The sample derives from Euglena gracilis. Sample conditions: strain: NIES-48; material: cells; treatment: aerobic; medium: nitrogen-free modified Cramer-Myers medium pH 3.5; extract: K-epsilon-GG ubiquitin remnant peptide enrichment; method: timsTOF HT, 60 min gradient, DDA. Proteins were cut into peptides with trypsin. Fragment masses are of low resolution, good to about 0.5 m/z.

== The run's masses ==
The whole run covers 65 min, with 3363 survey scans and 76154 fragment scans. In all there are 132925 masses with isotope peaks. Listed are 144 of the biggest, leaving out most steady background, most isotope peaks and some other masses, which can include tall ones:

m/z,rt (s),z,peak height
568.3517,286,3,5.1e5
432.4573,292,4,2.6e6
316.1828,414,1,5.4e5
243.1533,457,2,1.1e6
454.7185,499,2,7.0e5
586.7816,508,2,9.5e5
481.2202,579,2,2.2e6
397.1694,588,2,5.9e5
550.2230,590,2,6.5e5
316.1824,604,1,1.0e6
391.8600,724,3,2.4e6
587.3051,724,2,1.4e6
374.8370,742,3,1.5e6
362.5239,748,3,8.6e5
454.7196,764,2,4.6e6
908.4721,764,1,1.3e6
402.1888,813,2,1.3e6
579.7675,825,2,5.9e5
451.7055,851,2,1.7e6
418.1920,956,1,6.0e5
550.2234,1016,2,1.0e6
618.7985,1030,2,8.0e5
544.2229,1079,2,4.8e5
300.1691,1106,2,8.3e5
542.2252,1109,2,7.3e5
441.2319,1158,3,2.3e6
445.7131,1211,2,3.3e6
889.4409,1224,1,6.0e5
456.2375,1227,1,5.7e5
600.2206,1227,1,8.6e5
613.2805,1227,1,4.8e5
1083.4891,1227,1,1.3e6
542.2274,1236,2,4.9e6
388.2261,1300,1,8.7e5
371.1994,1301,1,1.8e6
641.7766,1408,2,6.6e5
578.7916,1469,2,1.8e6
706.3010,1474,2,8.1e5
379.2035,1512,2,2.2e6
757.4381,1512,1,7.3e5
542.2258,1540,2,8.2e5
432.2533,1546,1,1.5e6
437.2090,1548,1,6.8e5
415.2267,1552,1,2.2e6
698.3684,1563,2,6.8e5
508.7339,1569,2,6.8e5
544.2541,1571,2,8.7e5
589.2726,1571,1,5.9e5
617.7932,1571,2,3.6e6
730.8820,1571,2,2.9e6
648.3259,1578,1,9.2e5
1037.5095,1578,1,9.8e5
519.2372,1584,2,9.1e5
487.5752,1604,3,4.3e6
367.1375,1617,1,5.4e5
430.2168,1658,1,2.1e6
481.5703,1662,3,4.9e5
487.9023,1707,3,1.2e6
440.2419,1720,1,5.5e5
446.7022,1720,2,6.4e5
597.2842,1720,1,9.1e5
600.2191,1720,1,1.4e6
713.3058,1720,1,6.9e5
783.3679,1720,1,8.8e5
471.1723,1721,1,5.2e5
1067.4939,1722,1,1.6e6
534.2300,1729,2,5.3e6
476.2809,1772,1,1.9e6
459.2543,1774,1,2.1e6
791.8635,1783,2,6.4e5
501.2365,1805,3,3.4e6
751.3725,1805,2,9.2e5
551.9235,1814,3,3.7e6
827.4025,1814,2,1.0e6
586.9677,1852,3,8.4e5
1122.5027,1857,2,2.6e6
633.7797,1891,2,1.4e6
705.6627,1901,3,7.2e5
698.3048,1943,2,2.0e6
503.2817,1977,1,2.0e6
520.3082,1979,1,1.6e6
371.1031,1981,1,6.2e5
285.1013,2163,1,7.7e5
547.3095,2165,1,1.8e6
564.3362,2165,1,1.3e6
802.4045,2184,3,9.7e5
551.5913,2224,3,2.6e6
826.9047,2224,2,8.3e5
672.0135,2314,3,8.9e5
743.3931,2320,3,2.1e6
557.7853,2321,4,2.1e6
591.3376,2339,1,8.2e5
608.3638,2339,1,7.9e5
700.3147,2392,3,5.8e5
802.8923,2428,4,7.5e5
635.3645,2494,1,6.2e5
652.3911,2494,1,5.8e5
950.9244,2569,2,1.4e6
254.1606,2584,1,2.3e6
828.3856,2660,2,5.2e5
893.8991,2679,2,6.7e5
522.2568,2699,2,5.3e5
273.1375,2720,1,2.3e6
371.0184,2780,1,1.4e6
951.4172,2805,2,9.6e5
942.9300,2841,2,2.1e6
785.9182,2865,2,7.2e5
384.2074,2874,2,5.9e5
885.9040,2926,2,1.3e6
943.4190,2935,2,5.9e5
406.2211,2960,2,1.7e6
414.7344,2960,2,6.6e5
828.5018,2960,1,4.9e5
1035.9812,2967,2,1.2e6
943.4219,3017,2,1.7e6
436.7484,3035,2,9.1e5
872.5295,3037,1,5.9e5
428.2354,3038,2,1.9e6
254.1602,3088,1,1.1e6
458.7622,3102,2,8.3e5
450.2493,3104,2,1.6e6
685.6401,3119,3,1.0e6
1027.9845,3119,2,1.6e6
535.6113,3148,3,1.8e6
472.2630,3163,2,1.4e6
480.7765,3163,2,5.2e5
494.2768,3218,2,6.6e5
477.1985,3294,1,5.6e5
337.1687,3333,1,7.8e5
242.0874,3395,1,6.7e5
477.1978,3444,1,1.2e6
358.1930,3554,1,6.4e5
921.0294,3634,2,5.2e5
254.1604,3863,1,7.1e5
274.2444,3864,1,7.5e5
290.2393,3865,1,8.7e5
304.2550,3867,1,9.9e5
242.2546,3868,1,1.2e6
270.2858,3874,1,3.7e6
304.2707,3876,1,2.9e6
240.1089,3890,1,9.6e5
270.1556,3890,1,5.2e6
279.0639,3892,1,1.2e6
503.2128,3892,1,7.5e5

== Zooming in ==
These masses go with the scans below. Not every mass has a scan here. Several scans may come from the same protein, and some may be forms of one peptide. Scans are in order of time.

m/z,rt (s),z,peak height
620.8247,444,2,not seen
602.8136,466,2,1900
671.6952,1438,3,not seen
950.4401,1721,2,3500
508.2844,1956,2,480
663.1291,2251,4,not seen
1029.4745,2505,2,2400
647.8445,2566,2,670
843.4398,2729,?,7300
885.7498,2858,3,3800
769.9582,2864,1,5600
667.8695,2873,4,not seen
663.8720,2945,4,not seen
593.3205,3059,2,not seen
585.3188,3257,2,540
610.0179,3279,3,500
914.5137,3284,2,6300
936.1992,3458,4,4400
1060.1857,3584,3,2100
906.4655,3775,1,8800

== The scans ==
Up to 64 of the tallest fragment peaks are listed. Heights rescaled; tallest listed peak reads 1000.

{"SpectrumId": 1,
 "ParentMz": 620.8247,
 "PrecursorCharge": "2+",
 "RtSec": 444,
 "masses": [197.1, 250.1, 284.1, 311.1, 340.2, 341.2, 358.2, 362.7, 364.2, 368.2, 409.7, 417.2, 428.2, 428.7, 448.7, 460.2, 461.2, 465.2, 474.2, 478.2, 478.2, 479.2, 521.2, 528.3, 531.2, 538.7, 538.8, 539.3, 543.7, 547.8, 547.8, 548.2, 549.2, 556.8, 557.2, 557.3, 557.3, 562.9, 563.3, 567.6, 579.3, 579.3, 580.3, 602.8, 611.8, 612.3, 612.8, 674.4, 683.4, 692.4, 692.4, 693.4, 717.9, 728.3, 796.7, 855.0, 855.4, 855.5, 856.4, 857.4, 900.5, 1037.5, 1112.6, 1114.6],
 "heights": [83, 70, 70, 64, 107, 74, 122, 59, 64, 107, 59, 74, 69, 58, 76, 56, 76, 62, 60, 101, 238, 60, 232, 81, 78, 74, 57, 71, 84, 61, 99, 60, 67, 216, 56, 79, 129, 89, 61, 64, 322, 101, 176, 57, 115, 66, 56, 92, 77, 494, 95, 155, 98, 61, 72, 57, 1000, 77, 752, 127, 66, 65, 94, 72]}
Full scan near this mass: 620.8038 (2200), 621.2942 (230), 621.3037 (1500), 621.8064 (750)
ID: GAGSIYITHGHK
Chance of being right: 0.99
From: 60S large subunit ribosomal protein uL2 (A0A7L5NWP8, Euglena gracilis)
Fragment assignments: y2 (284.1); y3 (341.2); a5 (358.2); b5-H2O (368.2); y7++ (428.2); y4-H2O (460.2); y4-NH3 (461.2); y4 (478.2); y4 13C (479.2); a6 (521.2); y9++ (528.3); b6-H2O (531.2); b11++ or y10-H2O++ (547.8); b6 (549.2); y10++ (556.8); y5 (579.3); precursor-H2O++ (611.8); y6-H2O (674.4); y6 (692.4); y7 (855.4); b9 (900.5); y9-H2O (1037.5); y10 (1112.6)

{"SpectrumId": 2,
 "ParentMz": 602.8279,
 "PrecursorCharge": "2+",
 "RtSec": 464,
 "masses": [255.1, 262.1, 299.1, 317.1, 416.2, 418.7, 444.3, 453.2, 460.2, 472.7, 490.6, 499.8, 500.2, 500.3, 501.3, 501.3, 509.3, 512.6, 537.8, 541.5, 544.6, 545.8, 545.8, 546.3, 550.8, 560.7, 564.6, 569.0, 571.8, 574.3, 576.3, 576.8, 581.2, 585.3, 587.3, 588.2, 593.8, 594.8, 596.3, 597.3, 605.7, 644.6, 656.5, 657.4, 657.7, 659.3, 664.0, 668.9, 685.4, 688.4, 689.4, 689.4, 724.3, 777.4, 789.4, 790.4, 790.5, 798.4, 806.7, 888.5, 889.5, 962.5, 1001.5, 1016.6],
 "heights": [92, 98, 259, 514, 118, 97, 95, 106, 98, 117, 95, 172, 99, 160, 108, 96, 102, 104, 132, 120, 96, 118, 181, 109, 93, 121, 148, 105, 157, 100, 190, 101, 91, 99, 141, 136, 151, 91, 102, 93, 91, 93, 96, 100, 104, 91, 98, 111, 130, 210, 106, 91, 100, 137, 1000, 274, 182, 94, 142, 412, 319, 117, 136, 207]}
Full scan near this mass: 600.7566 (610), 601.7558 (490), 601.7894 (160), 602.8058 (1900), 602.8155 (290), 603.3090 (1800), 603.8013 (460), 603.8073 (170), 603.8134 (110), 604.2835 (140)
ID: no confident match

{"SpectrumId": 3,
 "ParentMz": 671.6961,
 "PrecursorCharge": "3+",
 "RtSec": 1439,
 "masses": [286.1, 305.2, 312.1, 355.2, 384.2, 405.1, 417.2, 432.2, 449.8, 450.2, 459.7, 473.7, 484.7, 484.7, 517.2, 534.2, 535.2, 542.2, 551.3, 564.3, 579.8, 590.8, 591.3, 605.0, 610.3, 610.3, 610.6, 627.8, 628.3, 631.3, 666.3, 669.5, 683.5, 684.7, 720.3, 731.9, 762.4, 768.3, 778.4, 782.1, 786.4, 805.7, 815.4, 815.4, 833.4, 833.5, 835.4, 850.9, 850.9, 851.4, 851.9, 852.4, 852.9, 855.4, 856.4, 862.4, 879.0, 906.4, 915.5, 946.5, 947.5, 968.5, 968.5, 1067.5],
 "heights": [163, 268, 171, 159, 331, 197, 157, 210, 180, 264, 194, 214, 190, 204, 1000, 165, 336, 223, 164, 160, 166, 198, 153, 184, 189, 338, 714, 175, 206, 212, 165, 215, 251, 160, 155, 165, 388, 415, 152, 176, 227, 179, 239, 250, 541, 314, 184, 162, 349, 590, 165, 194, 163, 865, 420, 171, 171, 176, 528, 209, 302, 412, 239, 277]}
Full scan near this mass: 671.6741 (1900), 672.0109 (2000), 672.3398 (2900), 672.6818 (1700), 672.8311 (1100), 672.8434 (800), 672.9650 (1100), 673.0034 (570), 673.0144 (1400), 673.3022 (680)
ID: LAKASGAYAIVISHNPDTGK
Chance of being right: 0.99
From: 60S large subunit ribosomal protein uL2 (A0A7L5NWP8, Euglena gracilis)
Fragment assignments: y3 (305.2); b4 (384.2); b9++ (417.2); b10++ (473.7); y9++ (484.7); y5 (517.2); y10++ (534.2); b12++ (579.8); y11++ (590.8); y18+++ (610.6); y6 (631.3); b8 (762.4); y7 (768.3); y16++ or b9-H2O (815.4); b9 (833.4); y17++ (851.4); y8 (855.4); y8 13C (856.4); y18++ (915.5); b10 (946.5); y9 (968.5); y10 (1067.5)

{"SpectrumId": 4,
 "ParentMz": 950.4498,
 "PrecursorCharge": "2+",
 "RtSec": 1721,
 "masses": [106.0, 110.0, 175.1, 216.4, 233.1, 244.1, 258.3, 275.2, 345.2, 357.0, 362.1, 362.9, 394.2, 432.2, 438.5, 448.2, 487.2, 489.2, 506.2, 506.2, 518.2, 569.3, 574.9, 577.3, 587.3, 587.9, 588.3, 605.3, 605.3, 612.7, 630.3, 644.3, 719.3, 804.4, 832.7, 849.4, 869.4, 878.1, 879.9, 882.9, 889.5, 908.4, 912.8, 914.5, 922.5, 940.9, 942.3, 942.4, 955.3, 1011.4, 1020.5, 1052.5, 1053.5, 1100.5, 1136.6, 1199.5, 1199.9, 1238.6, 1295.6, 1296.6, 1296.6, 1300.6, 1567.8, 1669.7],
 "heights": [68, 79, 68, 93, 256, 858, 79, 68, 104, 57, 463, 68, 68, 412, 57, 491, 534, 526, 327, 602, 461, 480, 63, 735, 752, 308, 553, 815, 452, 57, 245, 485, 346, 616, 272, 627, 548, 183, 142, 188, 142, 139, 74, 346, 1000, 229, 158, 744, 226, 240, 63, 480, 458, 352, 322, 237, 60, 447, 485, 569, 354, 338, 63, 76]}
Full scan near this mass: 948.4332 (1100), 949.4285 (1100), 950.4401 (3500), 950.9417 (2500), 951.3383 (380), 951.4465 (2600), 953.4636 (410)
ID: GSPYTVGGEYSTTLQDPK
Chance of being right: 0.99
From: Porin-like protein (Q9FPM7, Euglena gracilis)
Fragment assignments: y2 (244.1); y4 (487.2); b5 (506.2); a6 (577.3); b6-H2O (587.3); b6 (605.3); b7-H2O (644.3); b8 (719.3); y8 (889.5); precursor-NH3++ (942.3); b10 (1011.4); y9 (1052.5); b12 (1199.5); y11 (1238.6); y12 (1295.6); b13 (1300.6)

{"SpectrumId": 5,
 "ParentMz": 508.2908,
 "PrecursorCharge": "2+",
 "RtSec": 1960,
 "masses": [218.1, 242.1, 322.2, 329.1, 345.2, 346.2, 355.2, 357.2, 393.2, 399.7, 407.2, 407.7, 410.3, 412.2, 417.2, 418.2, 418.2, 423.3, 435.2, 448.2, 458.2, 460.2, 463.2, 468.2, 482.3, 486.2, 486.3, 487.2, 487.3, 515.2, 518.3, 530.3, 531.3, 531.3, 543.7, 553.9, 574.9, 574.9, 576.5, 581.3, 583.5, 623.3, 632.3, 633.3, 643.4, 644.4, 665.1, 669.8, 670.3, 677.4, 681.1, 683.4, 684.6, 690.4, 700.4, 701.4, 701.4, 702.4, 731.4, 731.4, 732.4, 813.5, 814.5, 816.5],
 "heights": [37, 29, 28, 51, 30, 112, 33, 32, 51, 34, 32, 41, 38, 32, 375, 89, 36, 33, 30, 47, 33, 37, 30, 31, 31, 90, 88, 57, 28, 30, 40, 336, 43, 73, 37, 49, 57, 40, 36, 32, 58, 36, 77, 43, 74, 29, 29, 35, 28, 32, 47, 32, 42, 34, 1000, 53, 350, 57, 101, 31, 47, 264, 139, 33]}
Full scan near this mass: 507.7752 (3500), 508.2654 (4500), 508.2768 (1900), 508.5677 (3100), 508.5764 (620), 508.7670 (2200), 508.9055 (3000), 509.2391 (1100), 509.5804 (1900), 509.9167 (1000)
ID: AMIGLIAGGGR
Chance of being right: 0.99
From: 60S large subunit ribosomal protein uL2 (A0A7L5NWP8, Euglena gracilis)
Fragment assignments: y4-NH3 (329.1); a4 (345.2); y4 (346.2); b4-H2O (355.2); y5 (417.2); y5 13C (418.2); b5-H2O (468.2); b5 (486.2); y6 (530.3); y6 13C (531.3); b6-H2O (581.3); y7 (643.4); y7 13C (644.4); b7 (670.3); y8-NH3 (683.4); y8 (700.4); y8 13C (701.4); y9 (813.5); y9 13C (814.5)

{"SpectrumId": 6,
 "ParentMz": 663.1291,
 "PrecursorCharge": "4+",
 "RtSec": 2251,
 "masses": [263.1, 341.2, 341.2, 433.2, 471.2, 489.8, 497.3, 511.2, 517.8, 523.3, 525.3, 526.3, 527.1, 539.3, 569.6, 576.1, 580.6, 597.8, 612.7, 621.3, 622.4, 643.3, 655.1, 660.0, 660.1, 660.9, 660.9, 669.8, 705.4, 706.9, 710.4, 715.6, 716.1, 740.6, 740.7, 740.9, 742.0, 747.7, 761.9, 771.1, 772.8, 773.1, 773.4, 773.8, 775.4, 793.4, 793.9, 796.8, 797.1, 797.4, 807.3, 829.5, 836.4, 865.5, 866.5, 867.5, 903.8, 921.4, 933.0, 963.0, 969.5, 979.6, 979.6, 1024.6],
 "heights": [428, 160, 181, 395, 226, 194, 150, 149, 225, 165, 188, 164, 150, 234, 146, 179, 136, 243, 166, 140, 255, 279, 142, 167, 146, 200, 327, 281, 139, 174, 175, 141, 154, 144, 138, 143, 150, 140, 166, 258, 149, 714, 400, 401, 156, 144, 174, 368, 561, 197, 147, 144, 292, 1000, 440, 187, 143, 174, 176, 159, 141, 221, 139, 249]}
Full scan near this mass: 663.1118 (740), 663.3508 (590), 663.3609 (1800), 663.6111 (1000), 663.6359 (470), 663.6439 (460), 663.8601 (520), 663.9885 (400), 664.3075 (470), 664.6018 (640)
ID: YVAPQRAKADMVIEVLPSRLAPPK
Chance of being right: 0.99
From: Phosphoribulokinase, chloroplastic (PRK, Q24LT0, Euglena gracilis)
Fragment assignments: b2 (263.1); y3 (341.2); y8++ (433.2); y5 (525.3); y12++ (660.9); y21+++ (773.1); y14++ (775.4); y22+++ (796.8); b15++ (836.4); y8 (865.5); y8 13C (866.5)

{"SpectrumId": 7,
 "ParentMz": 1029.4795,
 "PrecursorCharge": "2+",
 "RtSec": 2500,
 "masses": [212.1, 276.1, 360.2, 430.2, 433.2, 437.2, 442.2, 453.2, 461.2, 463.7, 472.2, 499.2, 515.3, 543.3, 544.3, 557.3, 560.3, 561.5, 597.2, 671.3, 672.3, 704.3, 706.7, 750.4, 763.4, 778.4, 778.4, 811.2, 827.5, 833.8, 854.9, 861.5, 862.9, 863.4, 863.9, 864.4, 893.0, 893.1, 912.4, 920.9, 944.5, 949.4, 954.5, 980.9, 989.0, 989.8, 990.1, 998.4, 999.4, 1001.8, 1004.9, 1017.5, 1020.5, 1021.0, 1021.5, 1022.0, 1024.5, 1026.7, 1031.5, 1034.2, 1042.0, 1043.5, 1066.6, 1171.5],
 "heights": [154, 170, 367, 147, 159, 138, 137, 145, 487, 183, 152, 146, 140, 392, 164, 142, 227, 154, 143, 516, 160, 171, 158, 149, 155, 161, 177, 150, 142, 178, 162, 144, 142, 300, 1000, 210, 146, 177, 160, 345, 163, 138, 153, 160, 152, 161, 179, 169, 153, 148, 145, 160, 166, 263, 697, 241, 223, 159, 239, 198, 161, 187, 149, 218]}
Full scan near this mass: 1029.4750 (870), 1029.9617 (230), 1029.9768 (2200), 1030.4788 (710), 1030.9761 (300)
ID: AFNPLQSEETYSMVTANR
Chance of being right: 0.99
From: Photosystem II D2 protein (psbD, P31557, Euglena gracilis)
Fragment assignments: y3 (360.2); b4 (430.2); y4 (461.2); a5 (515.3); b5 (543.3); b5 13C (544.3); y5 (560.3); b6 (671.3); b6 13C (672.3); y7 (778.4); y15++ (863.9); y16++ (920.9); b9-H2O (998.4); precursor-H2O++ (1020.5); y9-H2O (1024.5); y10 (1171.5)

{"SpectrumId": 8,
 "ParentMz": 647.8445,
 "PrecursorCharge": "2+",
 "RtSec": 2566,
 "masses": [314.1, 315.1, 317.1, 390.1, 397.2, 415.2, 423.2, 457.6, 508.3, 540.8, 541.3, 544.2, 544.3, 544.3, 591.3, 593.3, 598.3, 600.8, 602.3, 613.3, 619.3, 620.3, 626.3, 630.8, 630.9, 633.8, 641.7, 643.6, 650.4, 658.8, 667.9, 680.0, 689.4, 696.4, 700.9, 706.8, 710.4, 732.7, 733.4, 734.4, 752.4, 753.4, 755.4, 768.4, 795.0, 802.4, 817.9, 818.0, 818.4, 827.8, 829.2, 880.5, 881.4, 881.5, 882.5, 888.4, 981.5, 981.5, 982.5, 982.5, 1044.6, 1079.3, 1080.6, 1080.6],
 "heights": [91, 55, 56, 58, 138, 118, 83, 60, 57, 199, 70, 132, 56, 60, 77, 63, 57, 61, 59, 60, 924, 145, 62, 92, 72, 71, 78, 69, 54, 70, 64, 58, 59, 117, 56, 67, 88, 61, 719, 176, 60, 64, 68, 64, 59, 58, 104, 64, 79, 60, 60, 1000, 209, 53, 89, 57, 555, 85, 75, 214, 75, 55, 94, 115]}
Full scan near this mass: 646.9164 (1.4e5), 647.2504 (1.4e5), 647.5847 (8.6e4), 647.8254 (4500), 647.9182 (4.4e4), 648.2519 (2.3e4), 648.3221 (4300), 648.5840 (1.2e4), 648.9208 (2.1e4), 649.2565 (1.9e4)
ID: DVVTFNPVFTR
Chance of being right: 0.99
From: Porin-like protein (Q9FPM7, Euglena gracilis)
Fragment assignments: b3 (314.1); b4-H2O (397.2); b4 (415.2); y3 (423.2); y9++ (540.8); b5-H2O (544.2); y5-NH3 (602.3); y5 (619.3); y5 13C (620.3); y6 (733.4); y6 13C (734.4); b7-H2O (755.4); y7 (880.5); y7 13C (881.4); y8 (981.5); y9 (1080.6)

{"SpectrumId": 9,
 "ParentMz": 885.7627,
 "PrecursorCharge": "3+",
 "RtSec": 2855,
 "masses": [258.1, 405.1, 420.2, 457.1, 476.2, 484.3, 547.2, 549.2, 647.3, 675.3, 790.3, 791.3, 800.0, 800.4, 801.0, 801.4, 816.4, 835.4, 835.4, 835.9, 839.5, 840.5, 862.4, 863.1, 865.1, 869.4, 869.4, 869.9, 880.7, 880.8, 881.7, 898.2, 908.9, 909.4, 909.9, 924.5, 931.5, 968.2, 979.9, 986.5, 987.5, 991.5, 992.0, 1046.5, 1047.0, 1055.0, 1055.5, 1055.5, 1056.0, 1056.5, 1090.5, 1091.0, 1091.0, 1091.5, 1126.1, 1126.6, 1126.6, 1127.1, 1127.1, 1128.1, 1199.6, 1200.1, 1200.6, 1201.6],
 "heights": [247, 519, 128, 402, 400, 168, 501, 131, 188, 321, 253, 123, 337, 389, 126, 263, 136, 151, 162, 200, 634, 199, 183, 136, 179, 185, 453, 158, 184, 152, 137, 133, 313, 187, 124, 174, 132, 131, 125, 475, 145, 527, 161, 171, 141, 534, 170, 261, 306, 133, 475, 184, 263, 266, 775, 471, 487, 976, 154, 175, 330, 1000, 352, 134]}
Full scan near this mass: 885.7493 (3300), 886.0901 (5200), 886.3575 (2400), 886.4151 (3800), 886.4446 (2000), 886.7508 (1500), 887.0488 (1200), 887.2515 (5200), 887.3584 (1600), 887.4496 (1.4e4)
ID: AWM(+15.99)AAQDQPHEQFIFPEEVLPR
Chance of being right: 0.90
From: Photosystem II D2 protein (psbD, P31557, Euglena gracilis)
Fragment assignments: b2 (258.1); b3 (405.1); y7++ (420.2); b4 (476.2); y4 (484.3); b5 (547.2); a6 (647.3); b6 (675.3); b7 (790.3); b7 13C (791.3); y20+++ (800.4); b14++ (835.9); y7 (839.5); y7 13C (840.5); y21+++ (862.4); y14++ (869.4); b15++ (908.9); y15-H2O++ (924.5); y8 (986.5); y8 13C (987.5); y16++ (991.5); y17++ (1055.0); y18++ (1090.5); y19++ (1126.1); b19-H2O++ (1127.1); y20++ (1199.6)

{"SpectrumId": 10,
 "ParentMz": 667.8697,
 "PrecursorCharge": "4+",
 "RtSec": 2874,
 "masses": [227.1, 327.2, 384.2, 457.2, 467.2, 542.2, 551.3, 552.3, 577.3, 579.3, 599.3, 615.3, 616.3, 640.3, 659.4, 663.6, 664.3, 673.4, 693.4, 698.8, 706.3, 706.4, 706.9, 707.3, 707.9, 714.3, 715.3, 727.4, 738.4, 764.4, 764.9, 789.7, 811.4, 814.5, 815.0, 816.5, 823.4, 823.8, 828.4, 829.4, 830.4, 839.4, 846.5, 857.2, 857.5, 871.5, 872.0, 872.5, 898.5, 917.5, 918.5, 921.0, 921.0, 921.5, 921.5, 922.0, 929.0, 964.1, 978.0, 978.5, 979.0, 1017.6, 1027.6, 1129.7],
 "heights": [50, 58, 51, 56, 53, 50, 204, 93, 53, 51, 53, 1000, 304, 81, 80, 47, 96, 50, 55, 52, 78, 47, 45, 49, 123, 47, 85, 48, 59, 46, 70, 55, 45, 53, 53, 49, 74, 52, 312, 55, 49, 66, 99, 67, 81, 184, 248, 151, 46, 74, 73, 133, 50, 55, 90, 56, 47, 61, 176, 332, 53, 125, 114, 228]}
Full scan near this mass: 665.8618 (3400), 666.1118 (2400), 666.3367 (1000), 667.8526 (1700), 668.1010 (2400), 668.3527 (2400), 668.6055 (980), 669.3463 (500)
ID: VTTGARIFAVLKGVVDGGVNVPHSM(+15.99)K
Chance of being right: 0.98
From: 60S large subunit ribosomal protein uL18 (A0A7L5NT06, Euglena gracilis)
Fragment assignments: y5 (615.3); y5 13C (616.3); y14++ (706.3); b14++ (707.9); y6 (714.3); y7-NH3 (811.4); b16++ (814.5); y7 (828.4); b8 (846.5); y25+++ (857.5); b18++ (872.0); b9 (917.5); b19++ (921.0); b20++ (978.5); b21++ (1027.6); b11 (1129.7)

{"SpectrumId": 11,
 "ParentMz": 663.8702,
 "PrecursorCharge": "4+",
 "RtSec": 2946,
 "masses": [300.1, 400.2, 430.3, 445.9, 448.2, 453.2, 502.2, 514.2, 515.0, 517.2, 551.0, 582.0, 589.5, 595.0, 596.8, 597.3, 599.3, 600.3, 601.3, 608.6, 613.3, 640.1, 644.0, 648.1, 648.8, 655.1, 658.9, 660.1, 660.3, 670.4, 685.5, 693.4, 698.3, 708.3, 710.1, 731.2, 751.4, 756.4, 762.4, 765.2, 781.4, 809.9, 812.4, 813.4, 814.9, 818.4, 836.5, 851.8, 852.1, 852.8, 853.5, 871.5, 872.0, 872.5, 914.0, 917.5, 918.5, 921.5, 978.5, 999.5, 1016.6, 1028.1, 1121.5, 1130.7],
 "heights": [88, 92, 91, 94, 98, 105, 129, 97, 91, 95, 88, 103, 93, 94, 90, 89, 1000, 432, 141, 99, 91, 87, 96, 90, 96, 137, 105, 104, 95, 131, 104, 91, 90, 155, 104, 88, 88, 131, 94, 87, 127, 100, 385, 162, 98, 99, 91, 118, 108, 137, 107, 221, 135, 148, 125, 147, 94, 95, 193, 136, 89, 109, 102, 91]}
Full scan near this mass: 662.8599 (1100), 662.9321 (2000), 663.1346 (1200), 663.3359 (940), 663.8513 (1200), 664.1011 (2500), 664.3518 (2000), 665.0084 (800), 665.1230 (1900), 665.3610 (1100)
Relative to scan 10, the neutral mass is about 16.00 Da lighter. The peaks in common include scan 10's b9. Shifted by that mass: scan 10's y5 to 599.3, y7 to 812.4.
ID: VTTGARIFAVLKGVVDGGVNVPHSMK
Chance of being right: 0.99
From: 60S large subunit ribosomal protein uL18 (A0A7L5NT06, Euglena gracilis)
Fragment assignments: b5 (430.3); y4 (502.2); y5 (599.3); y5 13C (600.3); y6 or y14++ (698.3); y15++ (762.4); y7 (812.4); y7 13C (813.4); b18++ (871.5); b9 (917.5); b9 13C (918.5); b10-NH3 (999.5); b10 (1016.6)

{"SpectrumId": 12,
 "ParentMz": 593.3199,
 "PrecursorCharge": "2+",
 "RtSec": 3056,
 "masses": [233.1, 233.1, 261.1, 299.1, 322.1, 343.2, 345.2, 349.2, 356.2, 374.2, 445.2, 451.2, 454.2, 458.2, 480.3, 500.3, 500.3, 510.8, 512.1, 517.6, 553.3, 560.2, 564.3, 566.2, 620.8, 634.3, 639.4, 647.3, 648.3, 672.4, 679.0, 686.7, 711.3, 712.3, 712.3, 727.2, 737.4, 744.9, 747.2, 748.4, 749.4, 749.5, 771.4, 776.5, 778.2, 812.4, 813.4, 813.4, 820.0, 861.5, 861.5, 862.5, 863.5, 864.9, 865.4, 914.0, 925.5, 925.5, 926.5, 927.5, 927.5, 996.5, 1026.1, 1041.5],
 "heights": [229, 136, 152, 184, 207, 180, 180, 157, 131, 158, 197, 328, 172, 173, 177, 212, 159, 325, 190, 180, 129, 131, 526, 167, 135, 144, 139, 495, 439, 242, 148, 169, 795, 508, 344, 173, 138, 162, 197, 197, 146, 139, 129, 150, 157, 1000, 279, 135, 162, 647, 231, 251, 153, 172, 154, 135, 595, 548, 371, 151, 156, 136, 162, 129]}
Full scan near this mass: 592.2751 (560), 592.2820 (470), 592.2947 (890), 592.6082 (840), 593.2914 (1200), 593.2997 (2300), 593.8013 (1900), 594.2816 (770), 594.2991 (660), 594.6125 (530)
ID: FLLTFLEM(+15.99)R
Chance of being right: 0.99
From: Small ribosomal subunit protein uS4c (rps4, P27418, Euglena gracilis)
Fragment assignments: a2 (233.1); b2 (261.1); y2 (322.1); b3-H2O or y5++ (356.2); b3 (374.2); y3 (451.2); y4 (564.3); y5 (711.3); y6 (812.4); y6 13C (813.4); y7 (925.5)

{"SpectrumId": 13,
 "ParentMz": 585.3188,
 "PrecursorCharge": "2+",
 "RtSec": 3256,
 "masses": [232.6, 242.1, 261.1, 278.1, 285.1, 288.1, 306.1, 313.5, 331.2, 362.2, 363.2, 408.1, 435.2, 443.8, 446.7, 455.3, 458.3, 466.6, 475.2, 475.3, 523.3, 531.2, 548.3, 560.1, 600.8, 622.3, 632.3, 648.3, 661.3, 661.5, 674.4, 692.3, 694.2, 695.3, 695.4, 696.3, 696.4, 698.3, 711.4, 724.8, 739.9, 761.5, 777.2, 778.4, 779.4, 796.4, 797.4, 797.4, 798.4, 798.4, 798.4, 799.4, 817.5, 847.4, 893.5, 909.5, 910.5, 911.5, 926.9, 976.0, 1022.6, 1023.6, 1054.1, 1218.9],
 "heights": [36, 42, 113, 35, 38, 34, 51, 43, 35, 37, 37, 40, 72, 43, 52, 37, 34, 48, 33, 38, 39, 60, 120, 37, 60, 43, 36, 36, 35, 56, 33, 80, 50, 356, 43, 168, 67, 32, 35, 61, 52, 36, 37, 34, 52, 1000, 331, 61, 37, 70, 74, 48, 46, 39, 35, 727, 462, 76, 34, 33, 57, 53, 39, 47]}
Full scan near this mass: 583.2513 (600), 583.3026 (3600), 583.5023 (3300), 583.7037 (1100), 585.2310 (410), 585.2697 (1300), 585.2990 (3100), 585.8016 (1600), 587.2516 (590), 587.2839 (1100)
Relative to scan 12, the neutral mass is about 16.00 Da lighter. Shared peaks include that scan's b2. Moved by the same mass: that scan's y2 to 306.1, y3 to 435.2, y4 to 548.3, y5 to 695.3, y6 to 796.4.
ID: FLLTFLEMR
Chance of being right: 0.99
From: Small ribosomal subunit protein uS4c (rps4, P27418, Euglena gracilis)
Fragment assignments: b2 (261.1); y2-H2O (288.1); y2 (306.1); y3 (435.2); y7++ (455.3); b4 (475.3); y4-NH3 (531.2); y4 (548.3); b5 (622.3); y5 (695.3); y6-NH3 (779.4); y6 (796.4); y6 13C (797.4); y7 (909.5); y7 13C (910.5); y8 (1022.6)

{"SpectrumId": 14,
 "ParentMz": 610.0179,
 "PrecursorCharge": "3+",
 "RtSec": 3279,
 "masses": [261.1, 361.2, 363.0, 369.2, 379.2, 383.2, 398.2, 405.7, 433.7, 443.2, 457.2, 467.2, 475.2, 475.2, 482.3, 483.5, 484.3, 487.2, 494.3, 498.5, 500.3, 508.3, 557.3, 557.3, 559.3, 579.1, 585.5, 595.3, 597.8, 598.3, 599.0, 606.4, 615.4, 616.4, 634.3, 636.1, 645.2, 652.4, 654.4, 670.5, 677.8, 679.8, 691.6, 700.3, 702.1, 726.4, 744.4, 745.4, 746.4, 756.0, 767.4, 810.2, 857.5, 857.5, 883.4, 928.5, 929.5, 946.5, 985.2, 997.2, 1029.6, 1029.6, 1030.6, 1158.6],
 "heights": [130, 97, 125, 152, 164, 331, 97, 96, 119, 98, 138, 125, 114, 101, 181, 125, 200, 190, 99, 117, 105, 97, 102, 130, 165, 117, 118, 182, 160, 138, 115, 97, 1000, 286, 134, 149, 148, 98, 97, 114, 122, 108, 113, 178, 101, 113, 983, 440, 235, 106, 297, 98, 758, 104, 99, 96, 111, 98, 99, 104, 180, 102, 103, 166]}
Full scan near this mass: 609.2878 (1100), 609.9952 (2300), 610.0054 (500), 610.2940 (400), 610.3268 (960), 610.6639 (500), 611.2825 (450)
ID: SVITVGIETALEGGQILK
Chance of being right: 0.90
From: Porin-like protein (Q9FPM7, Euglena gracilis)
Fragment assignments: b4-H2O (383.2); b5-H2O (482.3); y4-NH3 (484.3); b5 (500.3); b6 (557.3); y6-NH3 or b12-H2O++ (598.3); y6 (615.4); y6 13C (616.4); b7-H2O (652.4); y7-H2O (726.4); y7 (744.4); y7 13C (745.4); y8 (857.5); y9 (928.5); y10 (1029.6); y11 (1158.6)

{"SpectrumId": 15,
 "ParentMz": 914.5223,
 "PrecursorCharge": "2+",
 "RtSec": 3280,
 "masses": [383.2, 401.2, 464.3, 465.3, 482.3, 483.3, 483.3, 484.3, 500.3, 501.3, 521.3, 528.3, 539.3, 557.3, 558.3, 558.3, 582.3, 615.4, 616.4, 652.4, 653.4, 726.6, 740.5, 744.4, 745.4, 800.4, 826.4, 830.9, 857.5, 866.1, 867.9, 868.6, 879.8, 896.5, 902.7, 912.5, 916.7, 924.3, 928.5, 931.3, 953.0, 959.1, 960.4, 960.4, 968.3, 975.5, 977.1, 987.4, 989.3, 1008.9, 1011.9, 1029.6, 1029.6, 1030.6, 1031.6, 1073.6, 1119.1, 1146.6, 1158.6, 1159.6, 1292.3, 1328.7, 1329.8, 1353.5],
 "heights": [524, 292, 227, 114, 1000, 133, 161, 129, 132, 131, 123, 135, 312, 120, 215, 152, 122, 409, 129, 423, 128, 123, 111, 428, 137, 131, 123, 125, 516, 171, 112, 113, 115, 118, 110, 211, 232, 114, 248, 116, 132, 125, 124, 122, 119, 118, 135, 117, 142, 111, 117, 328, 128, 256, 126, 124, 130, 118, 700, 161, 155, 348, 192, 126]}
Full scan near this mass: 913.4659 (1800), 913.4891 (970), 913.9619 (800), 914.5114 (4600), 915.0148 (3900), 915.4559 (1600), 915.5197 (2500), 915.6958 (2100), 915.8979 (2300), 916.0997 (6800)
Same neutral mass as scan 14, at another charge and at about the same time. The peaks in common include scan 14's b5, b6, y6, y7, y8, y9, y10 and y11.
ID: SVITVGIETALEGGQILK
Chance of being right: 0.99
From: Porin-like protein (Q9FPM7, Euglena gracilis)
Fragment assignments: b4-H2O (383.2); b4 (401.2); b5-H2O (482.3); b5 (500.3); b6-H2O (539.3); b6 (557.3); y5 (558.3); y6 (615.4); y6 13C (616.4); b7-H2O (652.4); b7-H2O 13C (653.4); y7 (744.4); y7 13C (745.4); y8 (857.5); y9 (928.5); y10 (1029.6); y11 (1158.6); y11 13C (1159.6); y13 (1328.7); y13 13C (1329.8)

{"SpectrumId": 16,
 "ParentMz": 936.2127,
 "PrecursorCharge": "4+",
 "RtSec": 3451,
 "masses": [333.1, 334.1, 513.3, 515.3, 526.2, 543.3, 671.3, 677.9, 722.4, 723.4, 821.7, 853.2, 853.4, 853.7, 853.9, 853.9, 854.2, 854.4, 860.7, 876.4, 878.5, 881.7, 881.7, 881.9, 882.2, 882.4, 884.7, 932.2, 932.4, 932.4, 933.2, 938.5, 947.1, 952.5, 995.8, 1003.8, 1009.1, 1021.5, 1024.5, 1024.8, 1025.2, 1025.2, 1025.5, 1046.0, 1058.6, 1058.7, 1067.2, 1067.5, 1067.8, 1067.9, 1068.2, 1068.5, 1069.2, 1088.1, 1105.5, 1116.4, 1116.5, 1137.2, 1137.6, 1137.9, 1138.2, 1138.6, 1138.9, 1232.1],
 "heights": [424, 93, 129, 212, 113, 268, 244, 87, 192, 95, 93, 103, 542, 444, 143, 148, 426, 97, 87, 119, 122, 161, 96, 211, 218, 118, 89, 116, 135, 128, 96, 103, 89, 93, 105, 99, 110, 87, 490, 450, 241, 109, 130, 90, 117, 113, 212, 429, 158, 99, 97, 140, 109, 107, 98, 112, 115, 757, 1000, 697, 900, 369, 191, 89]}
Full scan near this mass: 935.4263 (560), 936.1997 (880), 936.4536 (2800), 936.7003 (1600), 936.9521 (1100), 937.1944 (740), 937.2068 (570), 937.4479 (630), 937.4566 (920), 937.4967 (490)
ID: AFNPLQSEETYSM(+15.99)VTANRFWSQIFGVAFSNKR
Chance of being right: 0.90
From: Photosystem II D2 protein (psbD, P31557, Euglena gracilis)
Fragment assignments: b3 (333.1); y9++ (513.3); a5 (515.3); b5-NH3 (526.2); b5 (543.3); b6 (671.3); y6 (722.4); y6 13C (723.4); y8 (878.5); y26+++ (1024.5); y9 (1025.5); y27+++ (1067.5); y29+++ (1137.6)

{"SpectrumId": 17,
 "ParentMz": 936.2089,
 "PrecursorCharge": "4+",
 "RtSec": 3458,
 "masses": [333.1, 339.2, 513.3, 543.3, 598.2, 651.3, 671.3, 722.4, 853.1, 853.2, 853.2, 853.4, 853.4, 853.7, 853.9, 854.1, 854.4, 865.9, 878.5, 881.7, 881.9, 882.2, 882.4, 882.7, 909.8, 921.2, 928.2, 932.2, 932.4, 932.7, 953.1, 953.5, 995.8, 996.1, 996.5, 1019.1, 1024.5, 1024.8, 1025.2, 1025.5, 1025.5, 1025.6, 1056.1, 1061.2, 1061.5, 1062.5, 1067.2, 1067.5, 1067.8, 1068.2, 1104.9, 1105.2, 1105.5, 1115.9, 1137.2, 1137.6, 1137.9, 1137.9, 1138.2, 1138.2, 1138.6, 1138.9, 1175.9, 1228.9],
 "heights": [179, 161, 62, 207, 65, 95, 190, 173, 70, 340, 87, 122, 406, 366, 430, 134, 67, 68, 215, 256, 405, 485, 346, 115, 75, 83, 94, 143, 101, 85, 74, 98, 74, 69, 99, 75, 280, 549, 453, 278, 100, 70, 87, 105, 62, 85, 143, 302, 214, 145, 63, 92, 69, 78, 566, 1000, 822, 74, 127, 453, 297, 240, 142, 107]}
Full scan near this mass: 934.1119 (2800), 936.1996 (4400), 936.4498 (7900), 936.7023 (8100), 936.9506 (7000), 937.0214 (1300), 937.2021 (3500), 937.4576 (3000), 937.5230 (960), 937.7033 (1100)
Same precursor as scan 16 and at about the same time. Shared peaks include that scan's b6, y6, y8, y9, y9++, y26+++, y27+++ and y29+++.
ID: AFNPLQSEETYSM(+15.99)VTANRFWSQIFGVAFSNKR
Chance of being right: 0.90
From: Photosystem II D2 protein (psbD, P31557, Euglena gracilis)
Fragment assignments: b3 (333.1); y9++ (513.3); b5 (543.3); y5 (651.3); b6 (671.3); y6 (722.4); y8 (878.5); y23+++ (909.8); y25+++ (995.8); y26+++ (1024.8); y9 (1025.5); y18-H2O++ (1056.1); y27+++ (1067.5); y28+++ (1105.2); y29+++ (1137.6); y10 (1138.6)

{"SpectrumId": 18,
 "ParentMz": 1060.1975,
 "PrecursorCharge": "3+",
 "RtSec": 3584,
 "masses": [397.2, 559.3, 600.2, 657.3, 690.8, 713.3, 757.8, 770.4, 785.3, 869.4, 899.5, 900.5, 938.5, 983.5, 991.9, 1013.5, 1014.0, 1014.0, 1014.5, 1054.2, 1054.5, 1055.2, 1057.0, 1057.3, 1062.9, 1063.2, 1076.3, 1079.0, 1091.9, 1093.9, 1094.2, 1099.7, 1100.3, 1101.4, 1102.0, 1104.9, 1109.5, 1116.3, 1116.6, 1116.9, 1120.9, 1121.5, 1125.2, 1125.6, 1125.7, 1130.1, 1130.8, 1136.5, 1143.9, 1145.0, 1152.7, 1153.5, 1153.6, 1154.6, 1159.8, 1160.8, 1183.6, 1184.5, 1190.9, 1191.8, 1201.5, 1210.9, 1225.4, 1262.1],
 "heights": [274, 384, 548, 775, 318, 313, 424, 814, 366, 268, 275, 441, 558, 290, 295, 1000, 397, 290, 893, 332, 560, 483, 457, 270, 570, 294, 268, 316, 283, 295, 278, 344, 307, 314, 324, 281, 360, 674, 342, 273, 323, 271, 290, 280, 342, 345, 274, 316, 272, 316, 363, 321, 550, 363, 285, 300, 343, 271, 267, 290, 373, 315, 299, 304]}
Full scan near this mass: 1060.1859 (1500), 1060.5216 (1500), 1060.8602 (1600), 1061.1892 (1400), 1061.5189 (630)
ID: LAPDFILEGNWDAALGDNLSKDTYDLIAK
Chance of being right: 0.90
From: Porin-like protein (Q9FPM7, Euglena gracilis)
Fragment assignments: b4 (397.2); y5 (559.3); b6 (657.3); b14++ (757.8); b7 (770.4); y16++ (869.4); b8 (899.5); y8 (938.5); b19++ (1013.5); precursor-H2O+++ (1054.5); y19++ (1055.2); b20++ (1057.0); b21++ (1120.9); y10 (1153.6); y10 13C (1154.6); y23++ (1262.1)

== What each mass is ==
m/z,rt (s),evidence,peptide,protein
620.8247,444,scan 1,GAGSIYITHGHK,60S large subunit ribosomal protein uL2 (A0A7L5NWP8)
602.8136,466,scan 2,no label,-
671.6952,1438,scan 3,LAKASGAYAIVISHNPDTGK,60S large subunit ribosomal protein uL2 (A0A7L5NWP8)
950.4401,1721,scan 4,GSPYTVGGEYSTTLQDPK,Porin-like protein (Q9FPM7)
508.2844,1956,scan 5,AMIGLIAGGGR,60S large subunit ribosomal protein uL2 (A0A7L5NWP8)
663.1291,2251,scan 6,YVAPQRAKADMVIEVLPSRLAPPK,PRK
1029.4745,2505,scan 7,AFNPLQSEETYSMVTANR,psbD
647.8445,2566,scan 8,DVVTFNPVFTR,Porin-like protein (Q9FPM7)
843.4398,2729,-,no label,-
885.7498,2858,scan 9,AWM(+15.99)AAQDQPHEQFIFPEEVLPR,psbD
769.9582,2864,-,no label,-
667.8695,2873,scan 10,VTTGARIFAVLKGVVDGGVNVPHSM(+15.99)K,60S large subunit ribosomal protein uL18 (A0A7L5NT06)
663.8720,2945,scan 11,VTTGARIFAVLKGVVDGGVNVPHSMK,60S large subunit ribosomal protein uL18 (A0A7L5NT06)
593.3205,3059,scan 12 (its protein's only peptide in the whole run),FLLTFLEM(+15.99)R,rps4 (rests on one peptide)
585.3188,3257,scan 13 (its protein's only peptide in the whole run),FLLTFLEMR,rps4 (rests on one peptide)
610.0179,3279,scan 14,SVITVGIETALEGGQILK,Porin-like protein (Q9FPM7)
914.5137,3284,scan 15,SVITVGIETALEGGQILK,Porin-like protein (Q9FPM7)
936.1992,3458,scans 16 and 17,AFNPLQSEETYSM(+15.99)VTANRFWSQIFGVAFSNKR,psbD
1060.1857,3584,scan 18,LAPDFILEGNWDAALGDNLSKDTYDLIAK,Porin-like protein (Q9FPM7)
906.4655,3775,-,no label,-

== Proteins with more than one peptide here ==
- Scans 1, 3 and 5: 3 peptides of 60S large subunit ribosomal protein uL2 (A0A7L5NWP8, Euglena gracilis). These scans cover residues 11-22, 126-145 and 164-174 of its 264 residues.
- Scans 4, 8, 14, 15 and 18: 4 peptides of Porin-like protein (Q9FPM7, Euglena gracilis). These scans cover residues 33-43, 88-116, 205-222 and 224-241 of its 290 residues.
- Scans 7, 9, 16 and 17: 3 peptides of Photosystem II D2 protein (psbD, P31557, Euglena gracilis). These scans cover residues 234-265 and 327-348 of its 352 residues.